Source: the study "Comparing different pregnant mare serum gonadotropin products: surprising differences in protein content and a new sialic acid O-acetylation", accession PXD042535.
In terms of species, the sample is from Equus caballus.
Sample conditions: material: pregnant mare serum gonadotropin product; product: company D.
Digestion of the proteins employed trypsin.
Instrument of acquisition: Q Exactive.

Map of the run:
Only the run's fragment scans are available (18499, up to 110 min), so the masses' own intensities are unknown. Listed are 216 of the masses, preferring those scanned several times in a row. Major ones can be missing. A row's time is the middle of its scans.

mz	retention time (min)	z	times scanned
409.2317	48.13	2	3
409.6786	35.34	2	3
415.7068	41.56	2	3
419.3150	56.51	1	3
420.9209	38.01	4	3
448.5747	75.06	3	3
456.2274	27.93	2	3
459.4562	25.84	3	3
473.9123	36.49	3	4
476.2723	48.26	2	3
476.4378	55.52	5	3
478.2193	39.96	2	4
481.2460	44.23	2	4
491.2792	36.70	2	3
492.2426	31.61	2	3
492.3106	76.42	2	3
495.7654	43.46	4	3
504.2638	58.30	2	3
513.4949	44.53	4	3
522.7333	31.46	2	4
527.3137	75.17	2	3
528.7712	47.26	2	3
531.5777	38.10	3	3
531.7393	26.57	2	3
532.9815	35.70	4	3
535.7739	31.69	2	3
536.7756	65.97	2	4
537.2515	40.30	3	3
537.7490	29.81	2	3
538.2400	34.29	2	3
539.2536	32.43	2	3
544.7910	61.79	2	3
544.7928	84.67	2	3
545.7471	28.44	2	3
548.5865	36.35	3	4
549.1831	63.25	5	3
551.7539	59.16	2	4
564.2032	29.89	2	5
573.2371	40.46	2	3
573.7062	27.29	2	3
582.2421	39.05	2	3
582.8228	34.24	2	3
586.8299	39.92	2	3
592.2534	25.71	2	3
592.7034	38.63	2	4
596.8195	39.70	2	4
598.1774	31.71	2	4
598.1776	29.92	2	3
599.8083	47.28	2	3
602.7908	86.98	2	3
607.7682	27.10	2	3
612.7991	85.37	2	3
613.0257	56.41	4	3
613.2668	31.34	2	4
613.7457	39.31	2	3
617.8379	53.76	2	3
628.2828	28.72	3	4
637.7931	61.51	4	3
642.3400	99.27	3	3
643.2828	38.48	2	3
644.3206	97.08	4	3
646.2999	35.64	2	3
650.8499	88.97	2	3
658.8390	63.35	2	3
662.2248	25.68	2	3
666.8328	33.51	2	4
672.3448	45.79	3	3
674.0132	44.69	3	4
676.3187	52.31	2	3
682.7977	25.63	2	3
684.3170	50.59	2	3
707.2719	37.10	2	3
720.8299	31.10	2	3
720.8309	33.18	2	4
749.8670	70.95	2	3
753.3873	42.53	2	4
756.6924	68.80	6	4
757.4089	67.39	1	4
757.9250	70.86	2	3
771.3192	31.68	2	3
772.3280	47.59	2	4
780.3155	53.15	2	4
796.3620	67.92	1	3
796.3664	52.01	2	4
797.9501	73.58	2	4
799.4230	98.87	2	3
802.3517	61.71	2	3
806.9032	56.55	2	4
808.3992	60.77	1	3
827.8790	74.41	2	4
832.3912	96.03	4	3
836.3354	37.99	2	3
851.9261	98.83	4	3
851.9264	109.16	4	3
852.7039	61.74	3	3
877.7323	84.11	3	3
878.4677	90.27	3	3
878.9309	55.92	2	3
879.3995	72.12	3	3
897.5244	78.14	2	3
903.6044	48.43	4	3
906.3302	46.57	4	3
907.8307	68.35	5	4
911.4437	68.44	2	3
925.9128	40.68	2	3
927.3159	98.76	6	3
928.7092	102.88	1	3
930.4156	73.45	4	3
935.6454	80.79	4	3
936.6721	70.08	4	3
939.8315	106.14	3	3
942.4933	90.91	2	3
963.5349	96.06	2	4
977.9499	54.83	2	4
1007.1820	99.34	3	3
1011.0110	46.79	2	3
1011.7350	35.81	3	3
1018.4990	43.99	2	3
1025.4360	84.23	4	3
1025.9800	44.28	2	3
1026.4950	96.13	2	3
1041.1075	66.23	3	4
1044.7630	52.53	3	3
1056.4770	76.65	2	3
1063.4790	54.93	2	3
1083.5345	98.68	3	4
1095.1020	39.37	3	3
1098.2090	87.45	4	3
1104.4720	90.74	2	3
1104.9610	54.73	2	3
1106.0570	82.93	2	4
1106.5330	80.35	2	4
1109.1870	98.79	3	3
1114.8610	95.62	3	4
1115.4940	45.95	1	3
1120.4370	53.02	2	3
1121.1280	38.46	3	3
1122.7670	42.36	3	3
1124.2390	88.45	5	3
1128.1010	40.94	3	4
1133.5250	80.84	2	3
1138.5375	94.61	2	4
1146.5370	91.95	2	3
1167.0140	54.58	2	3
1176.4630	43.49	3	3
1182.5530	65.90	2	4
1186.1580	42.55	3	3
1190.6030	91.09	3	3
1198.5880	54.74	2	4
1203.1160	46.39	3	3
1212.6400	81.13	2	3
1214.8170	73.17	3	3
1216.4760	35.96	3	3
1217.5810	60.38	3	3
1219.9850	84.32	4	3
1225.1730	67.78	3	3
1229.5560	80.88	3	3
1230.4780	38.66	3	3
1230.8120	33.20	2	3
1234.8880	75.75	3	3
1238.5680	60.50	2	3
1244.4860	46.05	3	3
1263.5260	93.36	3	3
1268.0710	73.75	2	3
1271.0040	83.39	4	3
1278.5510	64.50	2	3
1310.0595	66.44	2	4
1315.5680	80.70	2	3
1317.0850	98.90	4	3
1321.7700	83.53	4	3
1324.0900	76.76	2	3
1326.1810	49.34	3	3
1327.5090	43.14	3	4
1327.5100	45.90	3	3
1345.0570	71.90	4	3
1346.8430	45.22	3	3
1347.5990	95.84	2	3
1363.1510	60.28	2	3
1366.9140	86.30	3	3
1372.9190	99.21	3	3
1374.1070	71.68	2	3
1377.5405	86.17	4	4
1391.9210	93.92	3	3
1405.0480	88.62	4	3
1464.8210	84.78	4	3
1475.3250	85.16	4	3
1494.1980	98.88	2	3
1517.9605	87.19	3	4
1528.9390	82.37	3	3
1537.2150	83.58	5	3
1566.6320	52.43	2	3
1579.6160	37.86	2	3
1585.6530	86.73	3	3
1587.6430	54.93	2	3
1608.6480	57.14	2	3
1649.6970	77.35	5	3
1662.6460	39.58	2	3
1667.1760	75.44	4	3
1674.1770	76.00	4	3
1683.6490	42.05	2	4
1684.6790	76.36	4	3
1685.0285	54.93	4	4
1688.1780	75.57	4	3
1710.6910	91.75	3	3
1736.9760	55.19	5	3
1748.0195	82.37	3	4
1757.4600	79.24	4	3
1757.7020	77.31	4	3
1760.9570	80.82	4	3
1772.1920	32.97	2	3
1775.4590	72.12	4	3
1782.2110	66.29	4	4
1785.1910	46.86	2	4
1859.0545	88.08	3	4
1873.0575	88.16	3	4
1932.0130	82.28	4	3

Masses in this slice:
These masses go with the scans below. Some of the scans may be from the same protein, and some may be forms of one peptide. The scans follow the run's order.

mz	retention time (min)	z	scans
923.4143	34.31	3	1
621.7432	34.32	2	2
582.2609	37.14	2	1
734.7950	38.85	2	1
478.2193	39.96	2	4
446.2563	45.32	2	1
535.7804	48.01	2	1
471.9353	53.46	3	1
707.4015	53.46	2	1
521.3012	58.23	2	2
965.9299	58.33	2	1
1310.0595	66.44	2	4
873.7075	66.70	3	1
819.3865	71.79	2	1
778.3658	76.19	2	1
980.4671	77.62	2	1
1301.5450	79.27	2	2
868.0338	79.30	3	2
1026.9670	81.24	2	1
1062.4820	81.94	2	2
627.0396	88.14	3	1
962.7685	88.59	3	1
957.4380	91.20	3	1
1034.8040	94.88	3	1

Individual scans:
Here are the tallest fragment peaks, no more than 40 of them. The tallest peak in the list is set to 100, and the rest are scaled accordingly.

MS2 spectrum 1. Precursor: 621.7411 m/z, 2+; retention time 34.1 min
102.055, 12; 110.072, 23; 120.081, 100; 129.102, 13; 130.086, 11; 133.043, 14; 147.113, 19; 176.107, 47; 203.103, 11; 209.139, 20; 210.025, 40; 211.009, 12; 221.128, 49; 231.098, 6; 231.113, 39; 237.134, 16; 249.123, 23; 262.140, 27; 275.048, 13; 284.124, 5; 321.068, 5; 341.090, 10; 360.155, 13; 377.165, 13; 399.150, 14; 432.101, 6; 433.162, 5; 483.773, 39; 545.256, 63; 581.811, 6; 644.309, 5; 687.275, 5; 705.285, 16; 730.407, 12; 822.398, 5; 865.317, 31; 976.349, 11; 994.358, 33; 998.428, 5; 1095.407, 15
Peak annotations:
147.11,y1
262.14,y2
377.17,y3
545.26,y5
705.29,y6
865.32,y7
433.16,y7++
994.36,y8
1095.41,y9
249.12,b2
129.10,y1-H2O
130.09,y1-NH3
687.28,y6-H2O
976.35,y8-H2O
231.11,b2-H2O
360.16,b3-H2O
221.13,a2
203.10,internal TE-CO
231.10,internal TE
284.12,internal PAD
321.07,internal C[Carbamidomethyl]C[Carbamidomethyl]
399.15,internal PADD
102.06,E immonium
120.08,F immonium
133.04,C(cam) immonium
Assignment: FTEC[Carbamidomethyl]C[Carbamidomethyl]PADDK - almost certain, 99%

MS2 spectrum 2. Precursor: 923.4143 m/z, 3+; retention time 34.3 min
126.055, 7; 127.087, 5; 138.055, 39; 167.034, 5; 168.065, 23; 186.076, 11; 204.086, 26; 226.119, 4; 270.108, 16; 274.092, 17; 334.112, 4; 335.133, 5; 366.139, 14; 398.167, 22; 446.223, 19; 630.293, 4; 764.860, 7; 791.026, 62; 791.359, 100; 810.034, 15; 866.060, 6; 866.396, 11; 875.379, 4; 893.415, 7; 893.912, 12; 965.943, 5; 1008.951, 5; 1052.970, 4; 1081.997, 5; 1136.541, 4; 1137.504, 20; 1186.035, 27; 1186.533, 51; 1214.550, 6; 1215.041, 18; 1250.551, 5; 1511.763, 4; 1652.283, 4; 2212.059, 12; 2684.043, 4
Peak annotations: none made
Assignment: no confident match

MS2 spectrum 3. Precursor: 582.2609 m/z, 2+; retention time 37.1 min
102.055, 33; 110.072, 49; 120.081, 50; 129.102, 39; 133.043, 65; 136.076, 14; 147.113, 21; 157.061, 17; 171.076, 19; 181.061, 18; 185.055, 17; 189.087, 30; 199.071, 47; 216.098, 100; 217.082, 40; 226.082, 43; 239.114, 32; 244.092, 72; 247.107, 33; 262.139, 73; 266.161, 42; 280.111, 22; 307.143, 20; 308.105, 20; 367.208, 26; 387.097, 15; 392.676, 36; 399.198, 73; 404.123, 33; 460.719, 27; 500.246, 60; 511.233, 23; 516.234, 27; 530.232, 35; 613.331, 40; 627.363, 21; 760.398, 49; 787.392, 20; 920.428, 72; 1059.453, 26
Peak annotations:
262.14,y2
399.20,y3
500.25,y4
613.33,y5
760.40,y6
920.43,y7
460.72,y7++
244.09,b2
404.12,b3
516.23,y8-H2O++
226.08,b2-H2O
387.10,b3-NH3
216.10,a2
239.11,internal TH
266.16,internal HK
280.11,internal C[Carbamidomethyl]F-CO
308.11,internal C[Carbamidomethyl]F
367.21,internal THK
102.06,E immonium
110.07,H immonium
120.08,F immonium
133.04,C(cam) immonium
Assignment: NEC[Carbamidomethyl]FLTHKD - almost certain, 99%

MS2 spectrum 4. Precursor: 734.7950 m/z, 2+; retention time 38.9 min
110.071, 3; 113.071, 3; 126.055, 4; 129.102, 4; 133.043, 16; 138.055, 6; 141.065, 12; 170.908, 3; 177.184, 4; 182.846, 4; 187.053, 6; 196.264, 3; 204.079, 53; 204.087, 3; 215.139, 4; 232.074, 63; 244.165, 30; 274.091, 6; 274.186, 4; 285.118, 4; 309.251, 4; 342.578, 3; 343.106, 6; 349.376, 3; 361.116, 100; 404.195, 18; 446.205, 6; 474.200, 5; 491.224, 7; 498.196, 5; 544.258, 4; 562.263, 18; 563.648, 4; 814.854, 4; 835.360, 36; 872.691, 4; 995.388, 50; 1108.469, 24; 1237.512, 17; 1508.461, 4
Peak annotations:
244.17,y2
404.20,y3
491.22,y4
562.26,y5
835.36,y8
995.39,y9
498.20,y9++
1108.47,y10
1237.51,y11
232.07,b2
361.12,b3
474.20,b4
129.10,y1-H2O
544.26,y5-H2O
343.11,b3-H2O
133.04,a1
204.08,a2
446.21,a4
Assignment: C[Carbamidomethyl]AELC[Carbamidomethyl]TGDASC[Carbamidomethyl]PK - almost certain, 99%

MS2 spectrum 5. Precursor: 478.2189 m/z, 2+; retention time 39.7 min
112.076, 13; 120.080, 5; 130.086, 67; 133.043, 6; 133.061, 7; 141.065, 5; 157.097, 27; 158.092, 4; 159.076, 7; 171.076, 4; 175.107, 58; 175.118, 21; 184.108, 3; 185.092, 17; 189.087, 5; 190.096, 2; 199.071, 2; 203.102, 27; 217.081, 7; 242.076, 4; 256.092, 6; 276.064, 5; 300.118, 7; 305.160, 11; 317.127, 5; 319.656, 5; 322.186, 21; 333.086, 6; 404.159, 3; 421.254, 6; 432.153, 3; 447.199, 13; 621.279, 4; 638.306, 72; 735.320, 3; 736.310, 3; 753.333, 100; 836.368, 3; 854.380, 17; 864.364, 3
Peak annotations:
175.12,y1
322.19,y2
421.25,y3
638.31,y5
319.66,y5++
753.33,y6
854.38,y7
203.10,b2
158.09,y1-NH3
305.16,y2-NH3
621.28,y5-NH3
735.32,y6-H2O
736.31,y6-NH3
836.37,y7-H2O
185.09,b2-H2O
300.12,b3-H2O
175.11,a2
157.10,internal GV
189.09,internal TD-CO
199.07,internal TD-H2O
217.08,internal TD
276.06,internal DC[Carbamidomethyl]
317.13,internal C[Carbamidomethyl]GV
333.09,internal DC[Carbamidomethyl]G
432.15,internal DC[Carbamidomethyl]GV
120.08,F immonium
133.04,C(cam) immonium
Assignment: TTDC[Carbamidomethyl]GVFR - almost certain, 99%

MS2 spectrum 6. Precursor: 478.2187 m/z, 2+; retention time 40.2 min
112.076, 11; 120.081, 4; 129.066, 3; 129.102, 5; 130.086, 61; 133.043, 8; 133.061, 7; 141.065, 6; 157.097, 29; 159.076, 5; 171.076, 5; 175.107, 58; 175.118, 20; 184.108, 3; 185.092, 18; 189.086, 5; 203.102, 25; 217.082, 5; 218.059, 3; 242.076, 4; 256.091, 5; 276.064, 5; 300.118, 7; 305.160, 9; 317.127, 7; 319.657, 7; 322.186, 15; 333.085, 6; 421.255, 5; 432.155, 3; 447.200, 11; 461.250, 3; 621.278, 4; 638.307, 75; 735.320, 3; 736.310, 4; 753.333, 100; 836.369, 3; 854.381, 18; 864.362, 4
Same precursor as scan 5. The peaks in common include scan 5's b2, y1, y2, y3, y5, y5++, y6 and y7.
Peak annotations:
175.12,y1
322.19,y2
421.26,y3
638.31,y5
319.66,y5++
753.33,y6
854.38,y7
203.10,b2
305.16,y2-NH3
461.25,y4-NH3
621.28,y5-NH3
735.32,y6-H2O
736.31,y6-NH3
836.37,y7-H2O
185.09,b2-H2O
300.12,b3-H2O
175.11,a2
129.10,internal GV-CO
157.10,internal GV
189.09,internal TD-CO
217.08,internal TD
218.06,internal C[Carbamidomethyl]G
276.06,internal DC[Carbamidomethyl]
317.13,internal C[Carbamidomethyl]GV
333.09,internal DC[Carbamidomethyl]G
432.16,internal DC[Carbamidomethyl]GV
120.08,F immonium
133.04,C(cam) immonium
Assignment: TTDC[Carbamidomethyl]GVFR - almost certain, 99%

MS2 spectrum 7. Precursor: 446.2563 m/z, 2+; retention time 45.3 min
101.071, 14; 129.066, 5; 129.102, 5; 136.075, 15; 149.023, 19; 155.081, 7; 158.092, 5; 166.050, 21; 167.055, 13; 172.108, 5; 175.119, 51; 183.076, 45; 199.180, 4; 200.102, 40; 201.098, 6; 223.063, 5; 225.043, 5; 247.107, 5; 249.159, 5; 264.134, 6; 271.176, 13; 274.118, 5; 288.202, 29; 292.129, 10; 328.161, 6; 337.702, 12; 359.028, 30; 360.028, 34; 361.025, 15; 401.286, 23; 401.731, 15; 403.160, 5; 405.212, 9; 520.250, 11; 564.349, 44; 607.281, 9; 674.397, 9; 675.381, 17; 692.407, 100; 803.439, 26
Peak annotations:
175.12,y1
288.20,y2
401.29,y3
564.35,y4
692.41,y5
200.10,b2
328.16,b3
158.09,y1-NH3
271.18,y2-NH3
675.38,y5-NH3
803.44,y6-NH3
183.08,b2-NH3
172.11,a2
264.13,internal QY-CO
292.13,internal QY
405.21,internal QYI
101.07,Q immonium
136.08,Y immonium
Assignment: AQQYIIR - almost certain, 99%

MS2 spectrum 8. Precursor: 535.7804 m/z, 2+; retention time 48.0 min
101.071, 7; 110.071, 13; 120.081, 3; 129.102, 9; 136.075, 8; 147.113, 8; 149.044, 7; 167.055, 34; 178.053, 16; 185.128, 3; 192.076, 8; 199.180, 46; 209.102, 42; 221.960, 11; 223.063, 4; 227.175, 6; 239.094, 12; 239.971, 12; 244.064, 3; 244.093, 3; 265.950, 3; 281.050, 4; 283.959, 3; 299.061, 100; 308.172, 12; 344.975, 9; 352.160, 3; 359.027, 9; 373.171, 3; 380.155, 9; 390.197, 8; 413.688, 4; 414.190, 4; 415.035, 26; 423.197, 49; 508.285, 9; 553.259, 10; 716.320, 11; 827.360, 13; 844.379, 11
Peak annotations:
147.11,y1
390.20,y3
553.26,y4
716.32,y5
844.38,y6
227.18,b2
129.10,y1-H2O
373.17,y3-NH3
827.36,y6-NH3
413.69,y6-H2O++
199.18,a2
101.07,Q immonium
136.08,Y immonium
Assignment: LIQYYNEK - almost certain, 99%

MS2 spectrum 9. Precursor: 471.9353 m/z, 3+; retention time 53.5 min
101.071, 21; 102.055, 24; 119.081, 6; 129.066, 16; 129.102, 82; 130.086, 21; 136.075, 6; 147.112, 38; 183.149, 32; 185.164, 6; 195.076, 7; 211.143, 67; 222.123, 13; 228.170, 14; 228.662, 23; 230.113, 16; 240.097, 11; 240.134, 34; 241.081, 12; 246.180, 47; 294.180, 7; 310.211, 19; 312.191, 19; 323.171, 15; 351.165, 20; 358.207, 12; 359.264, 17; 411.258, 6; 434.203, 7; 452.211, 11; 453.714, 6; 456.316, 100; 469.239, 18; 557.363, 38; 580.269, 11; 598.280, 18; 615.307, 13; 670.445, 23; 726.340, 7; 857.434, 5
Peak annotations:
147.11,y1
246.18,y2
359.26,y3
456.32,y4
228.66,y4++
557.36,y5
670.45,y6
857.43,b7
129.10,y1-H2O
130.09,y1-NH3
228.17,y2-H2O
240.13,b2-H2O
469.24,b4-H2O
598.28,b5-H2O
726.34,b6-H2O
102.06,a1
183.15,internal PL-CO
211.14,internal PL
230.11,internal TQ
294.18,internal LTP-H2O
310.21,internal PLV
312.19,internal LTP
358.21,internal KTQ
411.26,internal TPLV
101.07,Q immonium
Assignment: EKTQEQLTPLVK - almost certain, 99%

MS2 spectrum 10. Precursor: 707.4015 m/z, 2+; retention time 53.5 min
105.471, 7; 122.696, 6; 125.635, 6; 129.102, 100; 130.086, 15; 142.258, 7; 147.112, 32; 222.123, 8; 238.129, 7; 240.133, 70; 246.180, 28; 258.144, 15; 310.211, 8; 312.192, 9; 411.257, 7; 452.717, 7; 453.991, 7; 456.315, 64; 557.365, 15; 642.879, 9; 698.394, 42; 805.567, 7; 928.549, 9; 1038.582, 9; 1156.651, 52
Same neutral mass as scan 9, in a different charge state and at about the same time. Shared peaks include scan 9's y1, y2, y4 and y5.
Peak annotations:
147.11,y1
246.18,y2
456.32,y4
557.37,y5
1156.65,y10
642.88,y11++
258.14,b2
129.10,y1-H2O
130.09,y1-NH3
1038.58,y9-NH3
240.13,b2-H2O
698.39,parent-H2O++
310.21,internal PLV
312.19,internal LTP
411.26,internal TPLV
Assignment: EKTQEQLTPLVK - almost certain, 99%

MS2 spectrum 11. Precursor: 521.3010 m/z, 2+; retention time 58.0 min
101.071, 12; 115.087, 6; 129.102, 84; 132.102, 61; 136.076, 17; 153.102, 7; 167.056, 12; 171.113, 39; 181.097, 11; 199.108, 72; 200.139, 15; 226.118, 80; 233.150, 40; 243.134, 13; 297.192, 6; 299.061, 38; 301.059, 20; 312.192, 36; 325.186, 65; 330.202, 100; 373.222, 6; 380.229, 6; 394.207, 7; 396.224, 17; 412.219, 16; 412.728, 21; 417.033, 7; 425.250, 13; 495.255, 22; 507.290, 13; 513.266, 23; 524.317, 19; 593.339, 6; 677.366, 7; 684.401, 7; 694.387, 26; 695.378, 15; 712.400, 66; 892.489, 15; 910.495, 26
Peak annotations:
132.10,y1
233.15,y2
330.20,y3
200.14,b2
297.19,b3
425.25,b4
524.32,b5
712.40,b7
910.50,b9
312.19,y3-H2O
507.29,b5-NH3
593.34,b6-H2O
694.39,b7-H2O
695.38,b7-NH3
396.22,b8-H2O++
892.49,b9-H2O
684.40,a7
171.11,internal TP-CO
181.10,internal TP-H2O
199.11,internal TP
226.12,internal PQ
325.19,internal PQV
412.22,internal PQVS
513.27,internal PQVST
101.07,Q immonium
Assignment: KAPQVSTPTL - almost certain, 99%

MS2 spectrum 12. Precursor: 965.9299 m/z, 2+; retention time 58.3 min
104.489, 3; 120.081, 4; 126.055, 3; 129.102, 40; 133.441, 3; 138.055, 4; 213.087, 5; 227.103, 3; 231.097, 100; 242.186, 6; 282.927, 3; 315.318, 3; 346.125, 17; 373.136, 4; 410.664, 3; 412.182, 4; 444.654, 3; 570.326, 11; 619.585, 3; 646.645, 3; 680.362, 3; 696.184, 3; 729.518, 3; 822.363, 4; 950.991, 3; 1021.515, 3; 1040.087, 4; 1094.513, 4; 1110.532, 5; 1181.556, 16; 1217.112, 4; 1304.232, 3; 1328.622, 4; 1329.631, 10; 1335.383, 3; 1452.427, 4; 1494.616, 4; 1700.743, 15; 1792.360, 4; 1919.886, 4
Peak annotations:
231.10,y2
346.13,y3
242.19,b2
680.36,b6
1110.53,b10
1181.56,b11
1328.62,b12
1700.74,b15
213.09,y2-H2O
227.10,internal PE
373.14,internal QED
412.18,internal PDAQ
120.08,F immonium
Assignment: LKPEPDAQC[Carbamidomethyl]AAFQEDPD - highly likely, 90%

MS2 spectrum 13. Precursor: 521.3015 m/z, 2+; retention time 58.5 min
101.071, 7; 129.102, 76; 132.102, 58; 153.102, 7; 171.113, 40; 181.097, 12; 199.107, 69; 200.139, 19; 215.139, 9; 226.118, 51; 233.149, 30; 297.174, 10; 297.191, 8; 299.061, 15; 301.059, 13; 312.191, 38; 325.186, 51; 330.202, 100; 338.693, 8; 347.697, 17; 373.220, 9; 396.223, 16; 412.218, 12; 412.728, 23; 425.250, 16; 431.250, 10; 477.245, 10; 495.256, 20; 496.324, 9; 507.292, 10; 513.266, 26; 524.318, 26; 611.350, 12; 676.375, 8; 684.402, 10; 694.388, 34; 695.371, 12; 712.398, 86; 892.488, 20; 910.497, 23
Same precursor as scan 11. The peaks in common include scan 11's b3, b4, b5, b7, b9, y1, y2 and y3.
Peak annotations:
132.10,y1
233.15,y2
330.20,y3
431.25,y4
200.14,b2
297.19,b3
425.25,b4
524.32,b5
611.35,b6
712.40,b7
910.50,b9
215.14,y2-H2O
312.19,y3-H2O
507.29,b5-NH3
297.17,b6-H2O++
694.39,b7-H2O
695.37,b7-NH3
347.70,b7-H2O++
396.22,b8-H2O++
892.49,b9-H2O
496.32,a5
684.40,a7
171.11,internal TP-CO
181.10,internal TP-H2O
199.11,internal TP
226.12,internal PQ
325.19,internal PQV
412.22,internal PQVS
513.27,internal PQVST
101.07,Q immonium
Assignment: KAPQVSTPTL - almost certain, 99%

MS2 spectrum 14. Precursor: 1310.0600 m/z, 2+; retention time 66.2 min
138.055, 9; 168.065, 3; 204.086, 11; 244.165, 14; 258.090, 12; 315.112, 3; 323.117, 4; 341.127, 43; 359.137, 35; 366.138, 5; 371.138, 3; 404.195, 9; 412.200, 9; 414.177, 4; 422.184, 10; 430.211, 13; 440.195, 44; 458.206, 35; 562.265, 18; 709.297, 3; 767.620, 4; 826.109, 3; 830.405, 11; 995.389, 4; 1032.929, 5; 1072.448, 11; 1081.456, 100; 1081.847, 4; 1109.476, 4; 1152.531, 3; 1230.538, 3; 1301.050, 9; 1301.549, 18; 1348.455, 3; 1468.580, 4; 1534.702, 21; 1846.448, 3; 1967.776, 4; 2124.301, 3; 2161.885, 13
Compared with scan 4, the neutral mass is about 1150.53 Da heavier. The peaks in common include that scan's y2, y3, y5 and y9.
Peak annotations:
244.17,y2
404.20,y3
562.27,y5
995.39,y9
1468.58,y13
1032.93,y19++
2161.89,y20
1081.46,y20++
258.09,b2
359.14,b3
458.21,b4
1072.45,y20-H2O++
341.13,b3-H2O
440.20,b4-H2O
430.21,a4
1301.05,parent-H2O++
1301.55,parent-NH3++
Assignment: C[Carbamidomethyl]PTVPPGTFGHC[Carbamidomethyl]AELC[Carbamidomethyl]TGDASC[Carbamidomethyl]PK - highly likely, 90%

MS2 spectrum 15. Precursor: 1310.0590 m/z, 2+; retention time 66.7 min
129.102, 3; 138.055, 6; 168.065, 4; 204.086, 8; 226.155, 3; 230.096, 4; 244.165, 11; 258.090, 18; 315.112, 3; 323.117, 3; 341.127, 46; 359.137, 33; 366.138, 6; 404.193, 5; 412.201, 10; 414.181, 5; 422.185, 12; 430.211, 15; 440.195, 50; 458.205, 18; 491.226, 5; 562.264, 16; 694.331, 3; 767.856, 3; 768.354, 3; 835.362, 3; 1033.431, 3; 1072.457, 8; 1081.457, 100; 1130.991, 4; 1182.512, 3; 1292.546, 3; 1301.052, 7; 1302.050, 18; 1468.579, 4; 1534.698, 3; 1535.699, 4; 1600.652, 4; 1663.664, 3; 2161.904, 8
Same precursor as scan 14. Shared peaks include scan 14's b3, b4, y2, y3, y5, y13, y20 and y20++.
Peak annotations:
244.17,y2
404.19,y3
491.23,y4
562.26,y5
835.36,y8
1468.58,y13
2161.90,y20
1081.46,y20++
1130.99,y21++
258.09,b2
359.14,b3
458.21,b4
129.10,y1-H2O
226.16,y2-H2O
1072.46,y20-H2O++
341.13,b3-H2O
440.20,b4-H2O
230.10,a2
430.21,a4
1301.05,parent-H2O++
Assignment: C[Carbamidomethyl]PTVPPGTFGHC[Carbamidomethyl]AELC[Carbamidomethyl]TGDASC[Carbamidomethyl]PK - highly likely, 90%

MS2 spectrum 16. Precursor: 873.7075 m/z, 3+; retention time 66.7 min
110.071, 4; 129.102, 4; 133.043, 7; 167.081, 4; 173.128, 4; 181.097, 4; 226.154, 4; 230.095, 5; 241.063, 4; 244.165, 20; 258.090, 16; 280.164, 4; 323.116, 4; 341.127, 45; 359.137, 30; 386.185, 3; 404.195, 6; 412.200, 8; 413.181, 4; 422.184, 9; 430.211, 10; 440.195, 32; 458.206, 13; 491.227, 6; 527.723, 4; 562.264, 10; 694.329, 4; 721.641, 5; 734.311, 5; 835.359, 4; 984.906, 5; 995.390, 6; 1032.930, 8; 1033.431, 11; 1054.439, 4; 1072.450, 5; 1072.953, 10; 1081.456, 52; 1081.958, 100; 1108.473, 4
Same neutral mass as scan 15, at another charge and at about the same time. Recurring here: that scan's b3, b4, y2, y3, y4, y5, y8 and y20++.
Peak annotations:
244.17,y2
404.20,y3
491.23,y4
562.26,y5
734.31,y7
835.36,y8
995.39,y9
1108.47,y10
1032.93,y19++
1081.46,y20++
258.09,b2
359.14,b3
458.21,b4
129.10,y1-H2O
226.15,y2-H2O
386.19,y3-H2O
1072.45,y20-H2O++
341.13,b3-H2O
440.20,b4-H2O
133.04,a1
230.10,a2
430.21,a4
110.07,H immonium
1033.43,y19++ M+1
1072.95,y20-H2O++ M+1
1081.96,y20++ M+1
Assignment: C[Carbamidomethyl]PTVPPGTFGHC[Carbamidomethyl]AELC[Carbamidomethyl]TGDASC[Carbamidomethyl]PK - almost certain, 99%

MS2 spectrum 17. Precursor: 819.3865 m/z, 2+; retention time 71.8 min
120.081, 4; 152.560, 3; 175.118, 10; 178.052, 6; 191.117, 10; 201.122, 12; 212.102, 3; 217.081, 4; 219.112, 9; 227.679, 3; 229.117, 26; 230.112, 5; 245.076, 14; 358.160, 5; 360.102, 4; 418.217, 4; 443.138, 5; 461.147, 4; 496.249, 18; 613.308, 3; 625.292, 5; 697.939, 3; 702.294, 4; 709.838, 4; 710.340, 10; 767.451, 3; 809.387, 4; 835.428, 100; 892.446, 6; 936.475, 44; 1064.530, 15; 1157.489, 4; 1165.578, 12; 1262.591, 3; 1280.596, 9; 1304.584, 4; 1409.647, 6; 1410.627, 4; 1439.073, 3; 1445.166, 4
Peak annotations:
175.12,y1
496.25,y4
625.29,y5
835.43,y7
418.22,y7++
936.48,y8
1064.53,y9
1165.58,y10
1280.60,y11
1409.65,y12
229.12,b2
358.16,b3
702.29,b6
1262.59,y11-H2O
201.12,a2
212.10,internal TQ-H2O
217.08,internal DT
230.11,internal TQ
245.08,internal DE
360.10,internal DED
461.15,internal DEDT
120.08,F immonium
Assignment: IDEDTQTPLESFSR - almost certain, 99%

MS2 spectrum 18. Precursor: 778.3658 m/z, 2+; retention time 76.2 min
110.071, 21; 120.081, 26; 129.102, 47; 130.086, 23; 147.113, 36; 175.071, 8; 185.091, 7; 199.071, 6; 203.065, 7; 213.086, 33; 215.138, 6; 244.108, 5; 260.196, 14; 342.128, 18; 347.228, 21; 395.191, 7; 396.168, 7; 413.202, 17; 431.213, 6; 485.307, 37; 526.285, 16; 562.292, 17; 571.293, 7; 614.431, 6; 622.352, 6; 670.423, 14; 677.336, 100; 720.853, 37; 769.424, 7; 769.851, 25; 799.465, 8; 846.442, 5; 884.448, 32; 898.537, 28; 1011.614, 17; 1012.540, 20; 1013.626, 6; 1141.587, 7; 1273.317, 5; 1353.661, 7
Peak annotations:
147.11,y1
260.20,y2
347.23,y3
622.35,y5
769.42,y6
884.45,y7
1012.54,y8
1141.59,y9
571.29,y9++
1353.66,y11
677.34,y11++
720.85,y12++
203.07,b2
129.10,y1-H2O
130.09,y1-NH3
562.29,y9-H2O++
175.07,a2
769.85,parent-NH3++
185.09,internal SP
213.09,internal PD
342.13,internal PDE
120.08,F immonium
Assignment: DSPDEKDFFQSLK - almost certain, 99%

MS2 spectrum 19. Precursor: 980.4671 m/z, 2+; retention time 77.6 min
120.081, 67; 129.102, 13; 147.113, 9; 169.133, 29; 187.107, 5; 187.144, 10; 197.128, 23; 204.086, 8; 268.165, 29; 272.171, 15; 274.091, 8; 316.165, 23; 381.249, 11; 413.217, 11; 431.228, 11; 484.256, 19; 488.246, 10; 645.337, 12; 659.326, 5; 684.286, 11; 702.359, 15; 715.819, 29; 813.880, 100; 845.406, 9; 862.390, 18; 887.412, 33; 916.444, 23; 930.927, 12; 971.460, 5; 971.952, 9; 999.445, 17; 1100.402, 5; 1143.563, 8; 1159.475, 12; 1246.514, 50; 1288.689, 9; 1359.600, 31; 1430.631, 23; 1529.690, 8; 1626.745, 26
Peak annotations:
147.11,y1
645.34,y5
702.36,y6
862.39,y7
999.45,y8
1159.48,y9
1246.51,y10
1359.60,y11
1430.63,y12
715.82,y12++
1529.69,y13
1626.75,y14
813.88,y14++
887.41,y15++
930.93,y16++
187.11,b2
431.23,b4
129.10,y1-H2O
316.17,b3-H2O
413.22,b4-H2O
971.46,parent-H2O++
971.95,parent-NH3++
169.13,internal PV-CO
197.13,internal PV
268.17,internal PVA
381.25,internal PVAL
120.08,F immonium
Assignment: VSFPVALSC[Carbamidomethyl]HC[Carbamidomethyl]GPC[Carbamidomethyl]QIK - almost certain, 99%

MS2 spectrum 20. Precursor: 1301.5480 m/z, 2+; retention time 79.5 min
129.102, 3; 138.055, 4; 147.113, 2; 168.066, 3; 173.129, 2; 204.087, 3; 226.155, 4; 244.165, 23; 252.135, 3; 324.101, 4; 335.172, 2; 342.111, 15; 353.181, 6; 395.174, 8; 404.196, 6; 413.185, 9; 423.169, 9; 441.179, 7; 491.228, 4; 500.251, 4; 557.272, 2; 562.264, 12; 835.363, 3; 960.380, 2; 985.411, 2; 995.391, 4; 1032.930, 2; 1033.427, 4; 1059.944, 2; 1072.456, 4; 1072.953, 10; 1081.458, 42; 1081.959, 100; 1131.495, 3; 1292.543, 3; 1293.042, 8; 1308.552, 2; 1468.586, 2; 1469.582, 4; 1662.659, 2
Relative to scan 16, the neutral mass is about 17.02 Da lighter. Recurring here: that scan's y2, y3, y4, y5, y8, y9, y19++ and y20++. Moved by the same mass: scan 16's b3 to 342.11, b4 to 441.18.
Peak annotations:
147.11,y1
244.17,y2
404.20,y3
491.23,y4
562.26,y5
835.36,y8
995.39,y9
1308.55,y12
1468.59,y13
1662.66,y15
1032.93,y19++
1081.46,y20++
342.11,b3
441.18,b4
129.10,y1-H2O
226.16,y2-H2O
1072.46,y20-H2O++
1072.95,y20-NH3++
324.10,b3-H2O
423.17,b4-H2O
413.19,a4
1292.54,parent-H2O++
252.14,internal PPG
353.18,internal PPGT
500.25,internal PPGTF
557.27,internal PPGTFG
1033.43,y19++ M+1
1081.96,y20++ M+1
1469.58,y13 M+1
Assignment: C[Pyro-carbamidomethyl]PTVPPGTFGHC[Carbamidomethyl]AELC[Carbamidomethyl]TGDASC[Carbamidomethyl]PK - more likely than not, 70%

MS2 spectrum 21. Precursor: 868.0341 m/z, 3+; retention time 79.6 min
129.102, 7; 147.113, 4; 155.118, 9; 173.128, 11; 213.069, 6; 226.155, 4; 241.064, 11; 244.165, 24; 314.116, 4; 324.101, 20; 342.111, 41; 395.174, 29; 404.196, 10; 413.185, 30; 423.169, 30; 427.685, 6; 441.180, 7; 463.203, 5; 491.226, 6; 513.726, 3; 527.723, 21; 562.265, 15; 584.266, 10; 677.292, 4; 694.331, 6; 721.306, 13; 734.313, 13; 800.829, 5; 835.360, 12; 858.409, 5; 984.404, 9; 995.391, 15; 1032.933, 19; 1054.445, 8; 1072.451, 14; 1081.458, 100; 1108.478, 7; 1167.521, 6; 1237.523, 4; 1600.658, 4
Relative to scan 16, the neutral mass is about 17.02 Da lighter. Shared peaks include that scan's y4, y5, y7, y8, y9, y10, y19++ and y20++. Shifted by that mass: that scan's b2 to 241.06, b3 to 342.11, b4 to 441.18.
Peak annotations:
147.11,y1
244.17,y2
404.20,y3
491.23,y4
562.27,y5
677.29,y6
734.31,y7
835.36,y8
995.39,y9
1108.48,y10
1237.52,y11
984.40,y18++
1032.93,y19++
1081.46,y20++
241.06,b2
342.11,b3
441.18,b4
129.10,y1-H2O
226.16,y2-H2O
1072.45,y20-H2O++
324.10,b3-H2O
423.17,b4-H2O
213.07,a2
314.12,a3
413.19,a4
Assignment: C[Pyro-carbamidomethyl]PTVPPGTFGHC[Carbamidomethyl]AELC[Carbamidomethyl]TGDASC[Carbamidomethyl]PK - more likely than not, 75%

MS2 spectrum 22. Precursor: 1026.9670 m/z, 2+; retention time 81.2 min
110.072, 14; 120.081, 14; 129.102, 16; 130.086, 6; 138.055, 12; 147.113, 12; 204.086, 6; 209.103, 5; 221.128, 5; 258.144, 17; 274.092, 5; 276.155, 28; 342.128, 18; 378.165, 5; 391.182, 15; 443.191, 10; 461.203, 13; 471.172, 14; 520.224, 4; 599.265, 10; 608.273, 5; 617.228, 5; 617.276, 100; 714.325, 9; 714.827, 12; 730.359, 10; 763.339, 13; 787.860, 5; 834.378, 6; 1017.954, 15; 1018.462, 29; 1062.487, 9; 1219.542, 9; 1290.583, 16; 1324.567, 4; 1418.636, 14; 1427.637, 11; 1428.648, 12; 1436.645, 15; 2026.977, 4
Peak annotations:
147.11,y1
276.16,y2
391.18,y3
520.22,y4
617.28,y5
730.36,y6
1219.54,y10
1290.58,y11
1427.64,y12
714.33,y12++
787.86,y13++
378.17,b3
763.34,b6
834.38,b7
1062.49,b9
1436.65,b12
129.10,y1-H2O
130.09,y1-NH3
258.14,y2-H2O
599.27,y5-H2O
461.20,b4-H2O
608.27,b5-H2O
1418.64,b12-H2O
1017.95,parent-H2O++
209.10,internal HA
342.13,internal PED
471.17,internal PEDE
110.07,H immonium
120.08,F immonium
714.83,y12++ M+1
1018.46,parent-H2O++ M+1
1428.65,y12 M+1
Assignment: ETFTFHADIC[Carbamidomethyl]TLPEDEK - almost certain, 99%

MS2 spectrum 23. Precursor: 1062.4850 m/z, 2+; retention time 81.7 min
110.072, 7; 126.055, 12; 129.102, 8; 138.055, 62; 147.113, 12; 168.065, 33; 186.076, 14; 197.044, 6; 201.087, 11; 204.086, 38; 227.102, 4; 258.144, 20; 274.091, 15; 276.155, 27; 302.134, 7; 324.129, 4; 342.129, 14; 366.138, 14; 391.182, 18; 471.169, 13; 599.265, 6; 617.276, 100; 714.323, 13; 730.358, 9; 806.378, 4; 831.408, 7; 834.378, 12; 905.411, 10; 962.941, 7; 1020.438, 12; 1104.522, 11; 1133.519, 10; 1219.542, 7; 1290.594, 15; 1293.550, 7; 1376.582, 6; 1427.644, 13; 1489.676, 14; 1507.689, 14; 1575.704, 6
Against scan 22, the neutral mass is about 71.04 Da heavier. The peaks in common include scan 22's y2, y3, y5, y6, y10, y11, y12 and y12++. Shifted by that mass: that scan's b6 to 834.38 (b7 here), b7 to 905.41 (b8 here), b9 to 1133.52 (b10 here), b12 to 1507.69 (b13 here).
Peak annotations:
147.11,y1
276.16,y2
391.18,y3
617.28,y5
730.36,y6
831.41,y7
1104.52,y9
1219.54,y10
1290.59,y11
1427.64,y12
714.32,y12++
201.09,b2
302.13,b3
834.38,b7
905.41,b8
1020.44,b9
1133.52,b10
1293.55,b11
1507.69,b13
129.10,y1-H2O
258.14,y2-H2O
599.27,y5-H2O
1376.58,b12-H2O
1489.68,b13-H2O
806.38,a7
227.10,internal PE
324.13,internal HAD
342.13,internal PED
471.17,internal PEDE
110.07,H immonium
Assignment: AETFTFHADIC[Carbamidomethyl]TLPEDEK - almost certain, 99%

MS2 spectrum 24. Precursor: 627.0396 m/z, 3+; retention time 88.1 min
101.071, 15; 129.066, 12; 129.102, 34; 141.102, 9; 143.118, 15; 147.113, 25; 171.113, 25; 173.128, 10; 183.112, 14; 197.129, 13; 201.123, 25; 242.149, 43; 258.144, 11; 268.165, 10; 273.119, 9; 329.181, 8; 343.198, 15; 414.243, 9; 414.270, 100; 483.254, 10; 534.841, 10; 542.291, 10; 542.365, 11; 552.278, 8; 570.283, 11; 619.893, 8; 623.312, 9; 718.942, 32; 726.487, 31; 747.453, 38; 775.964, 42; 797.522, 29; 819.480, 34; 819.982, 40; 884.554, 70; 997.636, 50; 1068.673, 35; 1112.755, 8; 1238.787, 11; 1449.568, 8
Peak annotations:
147.11,y1
414.27,y4
542.37,y5
726.49,y7
797.52,y8
884.55,y9
997.64,y10
1068.67,y11
534.84,y11++
1238.79,y13
619.89,y13++
718.94,y15++
747.45,y16++
775.96,y17++
819.48,y18++
129.07,b2
242.15,b3
329.18,b4
129.10,y1-H2O
623.31,b8-H2O
101.07,a2
143.12,internal GL-CO
171.11,internal GL
173.13,internal LS-CO
183.11,internal LS-H2O
201.12,internal LS
258.14,internal GLS
268.17,internal PAV
343.20,internal TGLA
819.98,y18++ M+1
Assignment: AGLSGGPTGLAISAALKPAVK - almost certain, 99%

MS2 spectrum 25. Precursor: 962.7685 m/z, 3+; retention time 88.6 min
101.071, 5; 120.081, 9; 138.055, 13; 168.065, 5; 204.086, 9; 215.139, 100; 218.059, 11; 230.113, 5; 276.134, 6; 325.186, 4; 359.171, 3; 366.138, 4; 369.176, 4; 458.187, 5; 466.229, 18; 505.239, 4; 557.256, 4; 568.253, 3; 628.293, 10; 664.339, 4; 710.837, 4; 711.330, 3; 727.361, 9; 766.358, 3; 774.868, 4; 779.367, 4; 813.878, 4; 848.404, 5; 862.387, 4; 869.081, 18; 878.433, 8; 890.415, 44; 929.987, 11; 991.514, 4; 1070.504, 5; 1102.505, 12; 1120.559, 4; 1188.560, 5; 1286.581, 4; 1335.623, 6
Peak annotations:
862.39,y7
813.88,y14++
1102.51,y19++
1286.58,y23++
890.42,y24+++
218.06,b2
568.25,b6
1070.50,y19-CH4SO++
101.07,Q immonium
120.08,F immonium
Assignment: GC[Carbamidomethyl]PPGVDPM[Oxidation]VSFPVALSC[Carbamidomethyl]HC[Carbamidomethyl]GPC[Carbamidomethyl]QIK - about even, 45%; alternatively GC[Carbamidomethyl]PPGVDP[Oxidation]MVSFPVALSC[Carbamidomethyl]HC[Carbamidomethyl]GPC[Carbamidomethyl]QIK - less likely, 10%

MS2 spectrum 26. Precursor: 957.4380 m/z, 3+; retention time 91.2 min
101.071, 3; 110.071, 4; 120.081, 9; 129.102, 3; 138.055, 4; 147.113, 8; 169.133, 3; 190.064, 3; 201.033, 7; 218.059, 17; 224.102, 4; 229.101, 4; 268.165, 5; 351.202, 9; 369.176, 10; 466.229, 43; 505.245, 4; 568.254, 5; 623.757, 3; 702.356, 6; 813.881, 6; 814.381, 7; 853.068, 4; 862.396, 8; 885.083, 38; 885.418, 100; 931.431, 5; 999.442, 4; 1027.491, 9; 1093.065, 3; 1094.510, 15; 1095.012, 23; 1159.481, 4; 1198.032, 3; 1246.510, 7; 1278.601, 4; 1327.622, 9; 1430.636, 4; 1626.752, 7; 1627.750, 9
Against scan 19, this peptide measures about 910.37 Da heavier. Recurring here: scan 19's y6, y7, y8, y9, y10, y12, y14 and y14++.
Peak annotations:
147.11,y1
702.36,y6
862.40,y7
999.44,y8
1159.48,y9
1246.51,y10
623.76,y10++
1430.64,y12
1626.75,y14
813.88,y14++
1094.51,y19++
1278.60,y23++
885.08,y24+++
218.06,b2
568.25,b6
129.10,y1-H2O
190.06,a2
268.17,internal PVA
351.20,internal PPGV
369.18,internal PGVD
466.23,internal PPGVD
101.07,Q immonium
110.07,H immonium
120.08,F immonium
814.38,y14++ M+1
885.42,y24+++ M+1
1095.01,y19++ M+1
1627.75,y14 M+1
Assignment: GC[Carbamidomethyl]PPGVDPMVSFPVALSC[Carbamidomethyl]HC[Carbamidomethyl]GPC[Carbamidomethyl]QIK - highly likely, 90%

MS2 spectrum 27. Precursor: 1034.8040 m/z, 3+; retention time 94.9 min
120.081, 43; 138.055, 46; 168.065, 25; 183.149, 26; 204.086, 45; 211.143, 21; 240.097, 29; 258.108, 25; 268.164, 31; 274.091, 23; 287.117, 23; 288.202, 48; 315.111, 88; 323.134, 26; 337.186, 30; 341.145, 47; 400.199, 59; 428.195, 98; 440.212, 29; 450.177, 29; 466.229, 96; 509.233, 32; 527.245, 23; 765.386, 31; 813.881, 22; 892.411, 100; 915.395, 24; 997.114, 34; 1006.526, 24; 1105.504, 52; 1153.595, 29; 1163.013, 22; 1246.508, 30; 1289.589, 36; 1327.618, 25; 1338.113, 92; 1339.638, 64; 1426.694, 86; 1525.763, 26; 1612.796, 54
Peak annotations:
1246.51,y10
813.88,y14++
1163.01,y20++
1289.59,y23++
1338.11,y24++
997.11,y27+++
211.14,b2
268.16,b3
428.20,b4
915.40,b9
183.15,a2
400.20,a4
315.11,internal PGC[Carbamidomethyl]
120.08,F immonium
Assignment: LPGC[Carbamidomethyl]PPGVDPMVSFPVALSC[Carbamidomethyl]HC[Carbamidomethyl]GPC[Carbamidomethyl]QIK with a sodium ion in place of a proton (+21.982 Da); the site is not settled - about even, 40%

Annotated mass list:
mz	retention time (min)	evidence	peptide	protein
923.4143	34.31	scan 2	unknown	-
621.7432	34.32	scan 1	FTEC[Carbamidomethyl]C[Carbamidomethyl]PADDK	ALB
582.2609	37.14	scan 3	NEC[Carbamidomethyl]FLTHKD	ALB
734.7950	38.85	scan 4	C[Carbamidomethyl]AELC[Carbamidomethyl]TGDASC[Carbamidomethyl]PK	WAP domain-containing protein (A0A3Q2I543)
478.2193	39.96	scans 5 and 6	TTDC[Carbamidomethyl]GVFR	LHB
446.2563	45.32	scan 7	AQQYIIR	Calcium-activated chloride channel regulator 1 (A0A9L0TGW6)
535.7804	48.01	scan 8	LIQYYNEK	APOF
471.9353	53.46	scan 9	EKTQEQLTPLVK	APOA2
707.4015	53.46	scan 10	EKTQEQLTPLVK	APOA2
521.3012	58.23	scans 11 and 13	KAPQVSTPTL	ALB
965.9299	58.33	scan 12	LKPEPDAQC[Carbamidomethyl]AAFQEDPD	ALB
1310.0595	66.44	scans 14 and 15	C[Carbamidomethyl]PTVPPGTFGHC[Carbamidomethyl]AELC[Carbamidomethyl]TGDASC[Carbamidomethyl]PK	WAP domain-containing protein (A0A3Q2I543)
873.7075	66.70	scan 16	C[Carbamidomethyl]PTVPPGTFGHC[Carbamidomethyl]AELC[Carbamidomethyl]TGDASC[Carbamidomethyl]PK	WAP domain-containing protein (A0A3Q2I543)
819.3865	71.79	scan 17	IDEDTQTPLESFSR	Calcium-activated chloride channel regulator 1 (A0A9L0TGW6)
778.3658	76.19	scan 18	DSPDEKDFFQSLK	SERPINF2
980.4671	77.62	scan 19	VSFPVALSC[Carbamidomethyl]HC[Carbamidomethyl]GPC[Carbamidomethyl]QIK	LHB
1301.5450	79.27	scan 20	C[Pyro-carbamidomethyl]PTVPPGTFGHC[Carbamidomethyl]AELC[Carbamidomethyl]TGDASC[Carbamidomethyl]PK (uncertain)	WAP domain-containing protein (A0A3Q2I543), if the peptide is right
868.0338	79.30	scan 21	C[Pyro-carbamidomethyl]PTVPPGTFGHC[Carbamidomethyl]AELC[Carbamidomethyl]TGDASC[Carbamidomethyl]PK (uncertain)	WAP domain-containing protein (A0A3Q2I543), if the peptide is right
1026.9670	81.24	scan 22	ETFTFHADIC[Carbamidomethyl]TLPEDEK	ALB
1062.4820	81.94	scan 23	AETFTFHADIC[Carbamidomethyl]TLPEDEK	ALB
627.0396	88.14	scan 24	AGLSGGPTGLAISAALKPAVK	APOF
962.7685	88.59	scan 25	GC[Carbamidomethyl]PPGVDPM[Oxidation]VSFPVALSC[Carbamidomethyl]HC[Carbamidomethyl]GPC[Carbamidomethyl]QIK (only a guess)	LHB, if the peptide is right
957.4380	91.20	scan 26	GC[Carbamidomethyl]PPGVDPMVSFPVALSC[Carbamidomethyl]HC[Carbamidomethyl]GPC[Carbamidomethyl]QIK	LHB
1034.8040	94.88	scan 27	LPGC[Carbamidomethyl]PPGVDPMVSFPVALSC[Carbamidomethyl]HC[Carbamidomethyl]GPC[Carbamidomethyl]QIK with a sodium ion in place of a proton (+21.982 Da) (unlocalised) (only a guess)	LHB, if the peptide is right

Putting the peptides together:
- Scans 1, 3, 11, 12, 13, 22 and 23: 6 peptides of Albumin (ALB, P35747). These scans cover residues 123-131, 139-155, 188-197, 437-446 and 527-544 of its 607 residues.
- Scans 4, 14, 15 and 16: 2 peptides of WAP domain-containing protein (A0A3Q2I543). These scans cover residues 19-42 of its 59 residues. Scans 20 and 21 may belong here too.
- Scans 5, 6, 19 and 26: 3 peptides of Lutropin/choriogonadotropin subunit beta (LHB, P08751). These scans cover residues 91-124 of its 169 residues. Scans 25 and 27 may belong here too.
- Scans 7 and 17: 2 peptides of Calcium-activated chloride channel regulator 1 (LOC100063474, A0A9L0TGW6). These scans cover residues 719-732 and 786-792 of its 932 residues.
- Scans 8 and 24: 2 peptides of Timeless circadian regulator (APOF, F7B504). These scans cover residues 278-298 and 304-311 of its 374 residues.